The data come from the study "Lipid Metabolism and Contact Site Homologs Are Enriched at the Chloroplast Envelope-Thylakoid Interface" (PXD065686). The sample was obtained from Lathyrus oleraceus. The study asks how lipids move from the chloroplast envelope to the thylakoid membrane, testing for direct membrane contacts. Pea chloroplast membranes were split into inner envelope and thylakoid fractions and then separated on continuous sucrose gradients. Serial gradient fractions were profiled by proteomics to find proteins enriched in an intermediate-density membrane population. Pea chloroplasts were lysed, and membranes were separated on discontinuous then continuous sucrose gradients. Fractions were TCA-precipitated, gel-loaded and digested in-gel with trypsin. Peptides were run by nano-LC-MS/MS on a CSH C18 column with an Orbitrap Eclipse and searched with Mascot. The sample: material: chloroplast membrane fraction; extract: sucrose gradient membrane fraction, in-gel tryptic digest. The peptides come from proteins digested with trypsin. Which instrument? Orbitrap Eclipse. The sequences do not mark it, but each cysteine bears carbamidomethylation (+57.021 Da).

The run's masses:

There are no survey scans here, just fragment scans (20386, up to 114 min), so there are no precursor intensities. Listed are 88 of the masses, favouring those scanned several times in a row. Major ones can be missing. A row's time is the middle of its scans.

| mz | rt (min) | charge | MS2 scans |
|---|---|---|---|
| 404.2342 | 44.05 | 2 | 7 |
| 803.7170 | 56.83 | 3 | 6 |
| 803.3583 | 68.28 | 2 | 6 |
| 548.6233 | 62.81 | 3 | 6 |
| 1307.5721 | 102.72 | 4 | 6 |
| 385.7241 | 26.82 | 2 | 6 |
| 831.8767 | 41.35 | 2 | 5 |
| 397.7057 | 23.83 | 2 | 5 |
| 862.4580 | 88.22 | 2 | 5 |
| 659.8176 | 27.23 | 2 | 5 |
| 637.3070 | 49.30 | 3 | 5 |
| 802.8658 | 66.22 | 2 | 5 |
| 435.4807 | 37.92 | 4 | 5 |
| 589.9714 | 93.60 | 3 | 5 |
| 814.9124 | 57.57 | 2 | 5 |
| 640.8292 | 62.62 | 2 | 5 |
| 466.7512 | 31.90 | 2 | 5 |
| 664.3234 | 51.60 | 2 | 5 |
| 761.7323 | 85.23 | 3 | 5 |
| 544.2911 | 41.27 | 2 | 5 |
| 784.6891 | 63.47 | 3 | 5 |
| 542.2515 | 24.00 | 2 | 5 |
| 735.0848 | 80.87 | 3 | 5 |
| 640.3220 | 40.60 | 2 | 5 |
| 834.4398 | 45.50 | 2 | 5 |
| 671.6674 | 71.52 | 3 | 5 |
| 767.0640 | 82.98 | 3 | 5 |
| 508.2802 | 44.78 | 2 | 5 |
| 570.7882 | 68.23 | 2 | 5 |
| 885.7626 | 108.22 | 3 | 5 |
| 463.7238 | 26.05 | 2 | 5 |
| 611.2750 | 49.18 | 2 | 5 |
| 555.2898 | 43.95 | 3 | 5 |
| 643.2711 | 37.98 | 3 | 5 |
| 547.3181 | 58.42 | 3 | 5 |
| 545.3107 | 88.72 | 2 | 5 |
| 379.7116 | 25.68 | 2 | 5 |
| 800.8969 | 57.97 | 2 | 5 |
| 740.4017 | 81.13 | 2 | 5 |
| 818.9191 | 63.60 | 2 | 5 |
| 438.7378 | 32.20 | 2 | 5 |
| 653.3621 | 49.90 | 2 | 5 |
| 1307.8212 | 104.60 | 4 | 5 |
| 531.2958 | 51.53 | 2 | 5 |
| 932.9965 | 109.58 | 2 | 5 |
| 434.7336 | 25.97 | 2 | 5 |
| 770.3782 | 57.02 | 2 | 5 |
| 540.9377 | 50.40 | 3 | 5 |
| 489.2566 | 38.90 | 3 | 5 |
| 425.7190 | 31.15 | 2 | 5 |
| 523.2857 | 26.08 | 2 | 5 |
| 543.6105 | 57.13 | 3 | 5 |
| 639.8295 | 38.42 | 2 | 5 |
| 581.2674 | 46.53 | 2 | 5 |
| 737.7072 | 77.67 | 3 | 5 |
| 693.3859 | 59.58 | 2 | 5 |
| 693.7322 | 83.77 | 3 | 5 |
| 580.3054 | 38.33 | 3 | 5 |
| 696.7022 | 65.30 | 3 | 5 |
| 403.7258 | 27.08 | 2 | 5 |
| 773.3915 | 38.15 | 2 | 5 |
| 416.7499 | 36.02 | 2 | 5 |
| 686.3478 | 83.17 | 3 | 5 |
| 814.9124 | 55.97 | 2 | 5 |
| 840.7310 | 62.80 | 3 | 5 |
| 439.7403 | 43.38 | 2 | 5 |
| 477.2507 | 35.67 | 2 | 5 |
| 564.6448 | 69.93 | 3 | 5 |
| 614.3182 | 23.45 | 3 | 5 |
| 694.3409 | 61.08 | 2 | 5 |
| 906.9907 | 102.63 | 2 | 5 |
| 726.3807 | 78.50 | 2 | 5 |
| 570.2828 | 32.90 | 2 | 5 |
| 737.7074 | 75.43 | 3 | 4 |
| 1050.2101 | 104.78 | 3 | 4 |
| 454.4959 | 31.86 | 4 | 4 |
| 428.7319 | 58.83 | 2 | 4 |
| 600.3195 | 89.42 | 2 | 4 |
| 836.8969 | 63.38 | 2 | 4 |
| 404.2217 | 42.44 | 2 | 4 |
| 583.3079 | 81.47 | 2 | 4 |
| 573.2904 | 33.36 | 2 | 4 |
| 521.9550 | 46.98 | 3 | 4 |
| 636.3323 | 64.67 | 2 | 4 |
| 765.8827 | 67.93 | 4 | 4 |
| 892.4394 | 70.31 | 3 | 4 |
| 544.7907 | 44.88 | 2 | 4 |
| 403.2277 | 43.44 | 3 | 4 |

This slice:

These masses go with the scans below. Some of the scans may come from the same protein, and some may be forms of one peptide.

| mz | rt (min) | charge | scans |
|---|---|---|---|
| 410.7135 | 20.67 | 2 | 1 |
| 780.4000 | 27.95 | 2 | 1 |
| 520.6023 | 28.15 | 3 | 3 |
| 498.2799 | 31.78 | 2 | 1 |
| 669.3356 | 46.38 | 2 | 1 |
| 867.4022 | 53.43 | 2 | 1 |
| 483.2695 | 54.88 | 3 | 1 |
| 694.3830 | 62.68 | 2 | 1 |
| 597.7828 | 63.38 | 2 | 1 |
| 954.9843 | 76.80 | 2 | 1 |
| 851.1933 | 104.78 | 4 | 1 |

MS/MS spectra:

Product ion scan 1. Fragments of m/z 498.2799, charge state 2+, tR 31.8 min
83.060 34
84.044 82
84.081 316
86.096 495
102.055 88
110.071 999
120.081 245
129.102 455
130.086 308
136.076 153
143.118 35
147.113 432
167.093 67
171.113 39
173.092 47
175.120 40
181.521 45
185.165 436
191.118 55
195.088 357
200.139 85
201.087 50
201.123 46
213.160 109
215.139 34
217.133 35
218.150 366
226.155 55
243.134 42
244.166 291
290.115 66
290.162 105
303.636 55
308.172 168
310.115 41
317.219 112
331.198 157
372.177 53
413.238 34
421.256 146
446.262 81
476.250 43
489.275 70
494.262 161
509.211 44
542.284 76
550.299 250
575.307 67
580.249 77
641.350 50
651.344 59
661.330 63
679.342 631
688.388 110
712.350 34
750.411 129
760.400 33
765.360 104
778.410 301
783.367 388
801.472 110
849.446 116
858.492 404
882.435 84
Possible peptides:
#1 HGLLEEVAK, 99%
Source protein: Delta-aminolevulinic acid dehydratase, chloroplastic (HEMB, P30124)
Peak labels: imm(H) (110.071), b6 (679.342), imm(L/I) (86.096), y1-H2O (129.102), y1 (147.113), y8 (858.492), y2 (218.150), b2 (195.088), imm(K-NH3) (84.081), y1-NH3 (130.086), b7 (778.410), b5 (550.299), b3 (308.172), b4 (421.256), a7 (750.411), b8 (849.446), y3 (317.219), y7 (801.472), y6 (688.388), b3-H2O (290.162), imm(E) (102.055), y2-H2O (200.139), imm(E-H2O) (84.044), y4 (446.262), precursor-H2O^2 (489.275), a2 (167.093), y5 (575.307), b6-H2O (661.330), a6 (651.344), int. LEE (372.177), y2-NH3 (201.123), int. LE (243.134), int. GL (171.113), int. GL-CO (143.118), int. LE-CO (215.139), int. GLLE (413.238), b7-H2O (760.400)

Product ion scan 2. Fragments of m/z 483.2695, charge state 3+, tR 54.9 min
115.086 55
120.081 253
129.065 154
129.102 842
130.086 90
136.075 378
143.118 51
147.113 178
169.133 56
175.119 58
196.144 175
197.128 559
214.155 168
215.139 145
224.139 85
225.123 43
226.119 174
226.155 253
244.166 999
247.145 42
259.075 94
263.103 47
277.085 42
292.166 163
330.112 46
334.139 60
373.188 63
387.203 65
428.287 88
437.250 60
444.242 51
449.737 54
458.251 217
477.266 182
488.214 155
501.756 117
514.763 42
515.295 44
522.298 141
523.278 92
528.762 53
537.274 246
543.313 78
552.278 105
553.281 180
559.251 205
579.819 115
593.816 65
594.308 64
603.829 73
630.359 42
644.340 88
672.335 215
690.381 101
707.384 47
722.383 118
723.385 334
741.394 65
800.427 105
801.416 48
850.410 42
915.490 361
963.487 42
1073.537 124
Possible peptides:
#1 QIYKPQFDAIPK, 99%
Source protein: 16S rRNA processing protein RimM (KIW84_071706, A0A9D4ZU32)
Peak labels: y2 (244.166), y1-H2O (129.102), imm(Y) (136.075), y8 (915.490), imm(F) (120.081), y2-H2O (226.155), b9-H2O^2 (537.274), y8^2 (458.251), int. PQFDAI (672.335), int. PQFDA (559.251), precursor-H2O^3 (477.266), y1 (147.113), int. PQ (226.119), a2 (214.155), int. YK (292.166), int. PQFD (488.214), y9^2 (522.298), b9-H2O (1073.537), b8-H2O^2 (501.756), y7-H2O (800.427), y6 (690.381), y1-NH3 (130.086), y4 (428.287), b2-H2O (224.139), y5 (543.313), y10^2 (603.829), b10-H2O^2 (593.816), b3-H2O (387.203), b6-NH3 (741.394), b10-NH3^2 (594.308), int. PQF (373.188), int. FDA (334.139), y8-NH3^2 (449.737), b7-H2O^2 (444.242), y7-NH3 (801.416), int. FD (263.103), b4-H2O (515.295), b2-NH3 (225.123), b5 (630.359)

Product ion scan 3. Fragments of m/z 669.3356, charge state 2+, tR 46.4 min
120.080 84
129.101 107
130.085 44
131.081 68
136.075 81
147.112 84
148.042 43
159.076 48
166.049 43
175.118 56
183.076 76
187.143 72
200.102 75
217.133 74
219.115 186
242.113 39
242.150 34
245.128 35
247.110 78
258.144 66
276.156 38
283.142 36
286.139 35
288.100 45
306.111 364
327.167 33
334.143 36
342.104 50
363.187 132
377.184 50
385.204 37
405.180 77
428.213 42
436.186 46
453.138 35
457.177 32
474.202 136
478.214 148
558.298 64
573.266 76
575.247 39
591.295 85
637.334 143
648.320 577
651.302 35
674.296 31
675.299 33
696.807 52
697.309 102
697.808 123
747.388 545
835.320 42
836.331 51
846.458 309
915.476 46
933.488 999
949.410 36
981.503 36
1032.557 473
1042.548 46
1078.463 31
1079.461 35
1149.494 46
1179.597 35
Possible peptides:
#1 SAM[+15.9949]VSVVGLDSEK, 99%
Source protein: Malonyl-CoA:ACP transacylase (MAT) domain-containing protein (KIW84_054376, A0A9D4WU58)
Peak labels: y9 (933.488), y6 (648.320), y7 (747.388), y10 (1032.557), b3 (306.111), y8 (846.458), int. M[+15.9949]V-CO (219.115), y4 (478.214), precursor-CH4SO^2 (637.334), b5-H2O (474.202), y3 (363.187), y1-H2O (129.101), y5 (591.295), y1 (147.112), int. M[+15.9949]V (247.110), b4 (405.180), b6-H2O (573.266), a2 (131.081), y2-H2O (258.144), a4 (377.184), b2 (159.076), y9-H2O (915.476), b3-H2O (288.100), y1-NH3 (130.085), b5-CH4SO (428.213), b3-CH4SO (242.113), y2 (276.156), int. M[+15.9949]VS (334.143), int. GLD (286.139), y11 (1179.597)

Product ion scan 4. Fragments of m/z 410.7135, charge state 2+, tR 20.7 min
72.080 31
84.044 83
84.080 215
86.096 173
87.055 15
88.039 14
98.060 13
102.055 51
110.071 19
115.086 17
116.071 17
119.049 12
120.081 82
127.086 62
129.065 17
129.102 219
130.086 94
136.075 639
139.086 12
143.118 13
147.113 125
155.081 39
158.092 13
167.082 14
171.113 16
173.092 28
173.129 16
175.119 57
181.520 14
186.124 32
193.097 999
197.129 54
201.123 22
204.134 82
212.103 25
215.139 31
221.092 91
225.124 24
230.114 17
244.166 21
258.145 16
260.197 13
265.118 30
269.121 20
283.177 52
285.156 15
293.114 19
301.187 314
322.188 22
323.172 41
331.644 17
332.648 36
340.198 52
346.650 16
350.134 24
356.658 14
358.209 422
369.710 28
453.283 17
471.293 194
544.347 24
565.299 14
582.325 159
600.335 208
Possible peptides:
#1 GYELGPGK, 99%
Source protein: Malonyl-CoA:ACP transacylase (MAT) domain-containing protein (KIW84_054376, A0A9D4WU58)
Peak labels: a2 (193.097), imm(Y) (136.075), y4 (358.209), y3 (301.187), y1-H2O (129.102), imm(K-NH3) (84.080), y6 (600.335), y5 (471.293), imm(L/I) (86.096), y6-H2O (582.325), y1 (147.113), y1-NH3 (130.086), b2 (221.092), imm(E-H2O) (84.044), y2 (204.134), int. GP-CO (127.086), y4-H2O (340.198), y3-H2O (283.177), imm(E) (102.055), int. GP (155.081), y2-H2O (186.124), int. YE-CO (265.118), int. GPG (212.103), b3 (350.134), int. YE (293.114), int. LG (171.113), int. LG-CO (143.118)

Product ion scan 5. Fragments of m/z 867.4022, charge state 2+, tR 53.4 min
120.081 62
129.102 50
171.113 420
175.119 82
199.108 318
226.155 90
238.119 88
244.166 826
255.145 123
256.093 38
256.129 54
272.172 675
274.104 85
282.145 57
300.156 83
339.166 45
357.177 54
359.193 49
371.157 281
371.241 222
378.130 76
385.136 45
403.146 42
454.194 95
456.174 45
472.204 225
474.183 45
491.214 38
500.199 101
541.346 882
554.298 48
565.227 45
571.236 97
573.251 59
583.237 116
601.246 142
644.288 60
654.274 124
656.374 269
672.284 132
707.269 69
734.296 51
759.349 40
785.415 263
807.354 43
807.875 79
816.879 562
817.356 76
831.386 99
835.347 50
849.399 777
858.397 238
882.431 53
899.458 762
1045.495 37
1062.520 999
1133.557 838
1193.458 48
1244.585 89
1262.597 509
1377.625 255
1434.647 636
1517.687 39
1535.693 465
Possible peptides:
#1 TPTGDEAYNEDGLVPR, 99%
Source protein: Delta-aminolevulinic acid dehydratase, chloroplastic (HEMB, P30124)
Peak labels: y9 (1062.520), y5 (541.346), y10 (1133.557), y8 (899.458), y2 (272.172), y13 (1434.647), y15^2 (816.879), y11 (1262.597), y14 (1535.693), a2 (171.113), b2 (199.108), int. PTGD (371.157), y6 (656.374), y7 (785.415), y12 (1377.625), precursor-H2O^2 (858.397), b5 (472.204), y3 (371.241), b6 (601.246), b7 (672.284), b7-H2O (654.274), y2-NH3 (255.145), b6-H2O (583.237), int. PTGDE (500.199), int. PTGDEA (571.236), b5-H2O (454.194), y11-H2O (1244.585), int. PTG-H2O (238.119), int. TGD (274.104), b3 (300.156), y1 (175.119), y15-H2O^2 (807.875), a7 (644.288), a6 (573.251), b3-H2O (282.145), int. PTG (256.129), b4 (357.177), y8-NH3 (882.431), b8 (835.347), b11 (1193.458), b4-H2O (339.166), a8 (807.354), int. TGDE (403.146), y14-H2O^2 (759.349), y14-H2O (1517.687), int. TGD-H2O (256.093), y9-NH3 (1045.495)

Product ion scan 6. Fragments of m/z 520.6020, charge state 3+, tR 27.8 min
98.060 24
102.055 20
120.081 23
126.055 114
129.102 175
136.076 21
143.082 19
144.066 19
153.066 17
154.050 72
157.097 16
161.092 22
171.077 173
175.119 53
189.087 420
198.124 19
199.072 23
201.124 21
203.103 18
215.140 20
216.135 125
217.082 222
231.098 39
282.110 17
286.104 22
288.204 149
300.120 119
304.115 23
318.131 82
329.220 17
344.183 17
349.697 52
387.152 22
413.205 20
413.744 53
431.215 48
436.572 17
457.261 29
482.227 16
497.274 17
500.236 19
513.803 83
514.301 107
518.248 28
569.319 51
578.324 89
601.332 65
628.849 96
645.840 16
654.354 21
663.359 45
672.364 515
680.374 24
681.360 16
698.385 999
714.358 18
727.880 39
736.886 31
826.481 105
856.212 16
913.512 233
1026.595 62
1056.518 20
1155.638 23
Possible peptides:
#1 SESTELSKPSPEIR, 99%
Source protein: Protein TRIGALACTOSYLDIACYLGLYCEROL 5, chloroplastic (KIW84_051389, A0A9D4WJW9)
Peak labels: y6 (698.385), y12^2 (672.364), a2 (189.087), y8 (913.512), b2 (217.082), y2 (288.204), int. SK (216.135), int. EST-H2O (300.120), y4 (514.301), y7 (826.481), y11^2 (628.849), y10^2 (578.324), y9^2 (513.803), int. EST (318.131), y5 (601.332), y9 (1026.595), y7^2 (413.744), y1 (175.119), y6^2 (349.697), y10-H2O^2 (569.319), int. STEL (431.215), y12-H2O^2 (663.359), int. TE (231.098), y13-H2O^2 (727.880), y13^2 (736.886), y8^2 (457.261), y6-H2O (680.374), b2-H2O (199.072), y10 (1155.638), b3 (304.115), b4-H2O (387.152), b3-H2O (286.104), int. LS (201.124), imm(E) (102.055), int. SK-H2O (198.124), int. TE-CO (203.103), int. TEL (344.183), int. LSK (329.220), y4-NH3 (497.274), y6-NH3 (681.360)

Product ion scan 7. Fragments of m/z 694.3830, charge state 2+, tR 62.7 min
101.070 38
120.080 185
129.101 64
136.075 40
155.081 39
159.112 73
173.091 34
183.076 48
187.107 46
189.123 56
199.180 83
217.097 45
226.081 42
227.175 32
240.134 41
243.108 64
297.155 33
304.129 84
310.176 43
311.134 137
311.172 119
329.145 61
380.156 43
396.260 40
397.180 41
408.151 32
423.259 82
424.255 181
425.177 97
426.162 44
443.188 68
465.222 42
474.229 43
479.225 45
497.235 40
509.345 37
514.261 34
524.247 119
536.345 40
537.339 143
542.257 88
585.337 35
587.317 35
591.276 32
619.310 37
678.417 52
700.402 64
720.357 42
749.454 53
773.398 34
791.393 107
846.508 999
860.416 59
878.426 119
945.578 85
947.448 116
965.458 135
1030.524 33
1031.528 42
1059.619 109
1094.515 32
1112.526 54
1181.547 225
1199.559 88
Possible peptides:
#1 EAQNVPAAAILYK, 99%
Source protein: Malonyl-CoA:ACP transacylase (MAT) domain-containing protein (KIW84_054376, A0A9D4WU58)
Peak labels: y8 (846.508), int. PAAAI (424.255), int. PAAAIL (537.339), b3-H2O (311.134), b5-H2O (524.247), int. NVP (311.172), y10 (1059.619), b4-H2O (425.177), b5 (542.257), y9 (945.578), int. IL-CO (199.180), y3 (423.259), b4 (443.188), y1-H2O (129.101), int. QN (243.108), b3 (329.145), y7 (749.454), y6 (678.417), b2-H2O (183.076), b4-NH3 (426.162), y2 (310.176), int. PAA (240.134), y4 (536.345), imm(Y) (136.075), imm(Q) (101.070), a2 (173.091), a5 (514.261), int. IL (227.175)
Probable co-eluting peptide: KFVEDTASSFSVA [z=2] - y2 (189.123), b5 (619.310), b6 (720.357), b7 (791.393), b8 (878.426), b9 (965.458), b10 (1112.526), b11 (1199.559)

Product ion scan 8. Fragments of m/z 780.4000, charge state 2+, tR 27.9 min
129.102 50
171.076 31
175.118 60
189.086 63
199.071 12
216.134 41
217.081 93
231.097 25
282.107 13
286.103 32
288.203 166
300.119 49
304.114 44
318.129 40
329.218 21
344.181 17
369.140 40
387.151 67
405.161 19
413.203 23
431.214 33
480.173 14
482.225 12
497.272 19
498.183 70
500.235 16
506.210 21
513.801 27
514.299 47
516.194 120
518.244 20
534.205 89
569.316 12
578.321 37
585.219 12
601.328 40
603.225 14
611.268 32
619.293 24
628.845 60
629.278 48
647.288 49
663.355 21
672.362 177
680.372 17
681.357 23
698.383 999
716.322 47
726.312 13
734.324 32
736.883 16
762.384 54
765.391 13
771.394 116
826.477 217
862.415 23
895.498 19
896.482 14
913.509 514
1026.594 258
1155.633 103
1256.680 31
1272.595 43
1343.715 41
Same neutral mass as scan 6, at another charge and at about the same time. Shared peaks include scan 6's y8, y9, y9^2, y10, y10^2, y11^2, y12^2 and y13^2.
Possible peptides:
#1 SESTELSKPSPEIR, 99%
Source protein: Protein TRIGALACTOSYLDIACYLGLYCEROL 5, chloroplastic (KIW84_051389, A0A9D4WJW9)
Peak labels: y6 (698.383), y8 (913.509), y9 (1026.594), y7 (826.477), y12^2 (672.362), y2 (288.203), b5-H2O (516.194), precursor-H2O^2 (771.394), y10 (1155.633), b2 (217.081), b5 (534.205), b4-H2O (387.151), a2 (189.086), y11^2 (628.845), y1 (175.118), b6 (647.288), int. EST-H2O (300.119), b6-H2O (629.278), y4 (514.299), b3 (304.114), b12 (1272.595), int. SK (216.134), y12 (1343.715), y5 (601.328), int. EST (318.129), y10^2 (578.321), int. STEL (431.214), b7 (734.324), b3-H2O (286.103), y11 (1256.680), y9^2 (513.801), int. TE (231.097), a6 (619.293), b8 (862.415), y6-NH3 (681.357), int. LSK (329.218), a5 (506.210), y12-H2O^2 (663.355), y8-H2O (895.498), y4-NH3 (497.272), b4 (405.161), int. TEL (344.181), y6-H2O (680.372), y13^2 (736.883), y8-NH3 (896.482), b2-H2O (199.071), y10-H2O^2 (569.316)

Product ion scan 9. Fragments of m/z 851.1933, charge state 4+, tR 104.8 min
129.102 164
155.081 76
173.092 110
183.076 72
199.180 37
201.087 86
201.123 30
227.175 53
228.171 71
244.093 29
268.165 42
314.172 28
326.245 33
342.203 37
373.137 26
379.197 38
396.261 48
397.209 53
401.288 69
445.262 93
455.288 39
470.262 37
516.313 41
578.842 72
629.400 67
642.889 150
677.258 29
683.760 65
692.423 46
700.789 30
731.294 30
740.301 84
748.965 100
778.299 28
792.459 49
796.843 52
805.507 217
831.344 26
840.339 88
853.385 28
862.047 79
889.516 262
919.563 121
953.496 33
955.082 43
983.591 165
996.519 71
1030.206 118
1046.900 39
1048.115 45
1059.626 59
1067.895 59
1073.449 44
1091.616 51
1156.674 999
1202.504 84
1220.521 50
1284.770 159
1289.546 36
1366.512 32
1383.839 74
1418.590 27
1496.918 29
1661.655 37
Possible peptides:
#1 EALTEM[+15.9949]REDESEGADILLVKPGLPYLDIIR, 99%
Source protein: Delta-aminolevulinic acid dehydratase, chloroplastic (HEMB, P30124)
Peak labels: y10 (1156.674), y7 (889.516), y14^2 (805.507), y18^2 (983.591), y11 (1284.770), y11^2 (642.889), y16^2 (919.563), y27^3 (1030.206), a2 (173.092), y13^2 (748.965), y7^2 (445.262), b15^2 (840.339), b2 (201.087), b10-H2O (1202.504), y15^2 (862.047), int. PG (155.081), y12 (1383.839), y10^2 (578.842), b2-H2O (183.076), y26^3 (996.519), int. VK (228.171), y3 (401.288), y5 (629.400), y9 (1059.626), y28^3 (1067.895), b4-H2O (397.209), int. IL (227.175), b10 (1220.521), y6 (792.459), int. KPGL (396.261), y12^2 (692.423), y19^2 (1048.115), b9-H2O (1073.449), y17^2 (955.082), int. PGL (268.165), y4 (516.313), int. DILL (455.288), int. IL-CO (199.180), b15-H2O (1661.655), int. DIL (342.203), b11-H2O (1289.546), y25^3 (953.496), int. LLV (326.245), y13 (1496.918), int. GAD (244.093), b3 (314.172), b12-H2O (1418.590), int. EGAD (373.137), b15-H2O^2 (831.344)

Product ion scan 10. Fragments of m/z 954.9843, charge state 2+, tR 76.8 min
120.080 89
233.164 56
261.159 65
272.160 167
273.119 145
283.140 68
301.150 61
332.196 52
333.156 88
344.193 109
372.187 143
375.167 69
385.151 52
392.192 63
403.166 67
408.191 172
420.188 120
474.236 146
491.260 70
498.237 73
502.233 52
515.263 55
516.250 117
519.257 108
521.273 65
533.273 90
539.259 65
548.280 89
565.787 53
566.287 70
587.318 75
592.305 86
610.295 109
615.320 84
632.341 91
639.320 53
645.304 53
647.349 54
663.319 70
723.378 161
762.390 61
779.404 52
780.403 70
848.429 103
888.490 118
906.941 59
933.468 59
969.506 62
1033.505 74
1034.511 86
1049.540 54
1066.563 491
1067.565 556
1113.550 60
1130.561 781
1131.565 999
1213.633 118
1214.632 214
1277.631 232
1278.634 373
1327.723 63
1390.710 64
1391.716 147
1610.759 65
Possible peptides:
#1 VSNAFLFPGQGAQAIGM[+15.9949]GK, 99%
Source protein: Malonyl-CoA:ACP transacylase (MAT) domain-containing protein (KIW84_054376, A0A9D4WU58)
Peak labels: y12 iso1 (1131.565), y12 (1130.561), y12-CH4SO iso1 (1067.565), y12-CH4SO (1066.563), y13 (1277.631), y4 (408.191), int. SNA (273.119), b4 (372.187), int. SNAF (420.188), y13-CH4SO (1213.633), a4 (344.193), b5 (519.257), y9 (848.429), b6 (632.341), imm(F) (120.080), y3-H2O (333.156), y6 (592.305), y11 iso1 (1034.511), b6-NH3 (615.320), y11 (1033.505), y12^2 iso1 (566.287), a5 (491.260), int. IGM[+15.9949]G (375.167), b3-H2O (283.140), y5 (521.273), int. PGQGAQ (539.259), y14 (1390.710), y11-CH4SO (969.506), b3 (301.150), b7-NH3 (762.390), y12^2 (565.787), y13^2 (639.320), b7 (779.404), b5-NH3 (502.233), int. AFL (332.196)

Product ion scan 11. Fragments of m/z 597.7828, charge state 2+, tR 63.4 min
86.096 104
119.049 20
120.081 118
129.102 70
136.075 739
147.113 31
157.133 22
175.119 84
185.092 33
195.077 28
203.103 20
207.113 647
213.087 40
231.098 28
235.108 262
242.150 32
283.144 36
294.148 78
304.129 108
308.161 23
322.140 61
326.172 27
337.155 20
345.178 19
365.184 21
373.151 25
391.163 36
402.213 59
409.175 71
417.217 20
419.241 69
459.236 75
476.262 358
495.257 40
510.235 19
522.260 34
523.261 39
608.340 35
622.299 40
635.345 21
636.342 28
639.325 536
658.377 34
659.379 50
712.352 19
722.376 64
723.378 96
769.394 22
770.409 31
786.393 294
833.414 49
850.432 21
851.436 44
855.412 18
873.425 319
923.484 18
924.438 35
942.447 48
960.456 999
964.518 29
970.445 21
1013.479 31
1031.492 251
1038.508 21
Possible peptides:
#1 YASSFYGPFR, 99%
Source protein: Delta-aminolevulinic acid dehydratase, chloroplastic (HEMB, P30124)
Peak labels: y8 (960.456), imm(Y) (136.075), a2 (207.113), y5 (639.325), y4 (476.262), y7 (873.425), y6 (786.393), b2 (235.108), y9 (1031.492), imm(F) (120.081), b3-H2O (304.129), y1 (175.119), a3 (294.148), y4-NH3 (459.236), b4 (409.175), y3 (419.241), b3 (322.140), y3-NH3 (402.213), y8-H2O (942.447), y5-NH3 (622.299), b4-H2O (391.163), y9-H2O (1013.479), y7-H2O (855.412)
Probable co-eluting peptide: ETIQSLIDM[+15.9949]K [z=2] - y1 (147.113), b2 (231.098), y4 (522.260), y5 (635.345), y6 (722.376), y7 (850.432)

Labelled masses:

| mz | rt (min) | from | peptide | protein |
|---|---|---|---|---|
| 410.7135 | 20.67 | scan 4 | GYELGPGK | Malonyl-CoA:ACP transacylase (MAT) domain-containing protein (A0A9D4WU58) |
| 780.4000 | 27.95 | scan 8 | SESTELSKPSPEIR | Protein TRIGALACTOSYLDIACYLGLYCEROL 5, chloroplastic (A0A9D4WJW9) |
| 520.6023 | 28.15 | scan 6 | SESTELSKPSPEIR | Protein TRIGALACTOSYLDIACYLGLYCEROL 5, chloroplastic (A0A9D4WJW9) |
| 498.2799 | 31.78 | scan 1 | HGLLEEVAK | HEMB |
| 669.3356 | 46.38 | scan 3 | SAM[+15.9949]VSVVGLDSEK | Malonyl-CoA:ACP transacylase (MAT) domain-containing protein (A0A9D4WU58) |
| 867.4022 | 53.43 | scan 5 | TPTGDEAYNEDGLVPR | HEMB |
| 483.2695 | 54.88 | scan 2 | QIYKPQFDAIPK | 16S rRNA processing protein RimM (A0A9D4ZU32) |
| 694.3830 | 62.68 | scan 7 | EAQNVPAAAILYK | Malonyl-CoA:ACP transacylase (MAT) domain-containing protein (A0A9D4WU58) |
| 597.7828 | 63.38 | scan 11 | YASSFYGPFR | HEMB |
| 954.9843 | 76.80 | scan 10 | VSNAFLFPGQGAQAIGM[+15.9949]GK | Malonyl-CoA:ACP transacylase (MAT) domain-containing protein (A0A9D4WU58) |
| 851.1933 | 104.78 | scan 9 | EALTEM[+15.9949]REDESEGADILLVKPGLPYLDIIR | HEMB |

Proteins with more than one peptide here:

- Scans 1, 5, 9 and 11: 4 peptides of Delta-aminolevulinic acid dehydratase, chloroplastic (HEMB, P30124). These scans cover residues 127-135, 156-171, 267-276 and 300-329 of its 398 residues.
- Scans 3, 4, 7 and 10: 4 peptides of Malonyl-CoA:ACP transacylase (MAT) domain-containing protein (KIW84_054376, A0A9D4WU58). These scans cover residues 77-108, 209-221 and 355-362 of its 382 residues.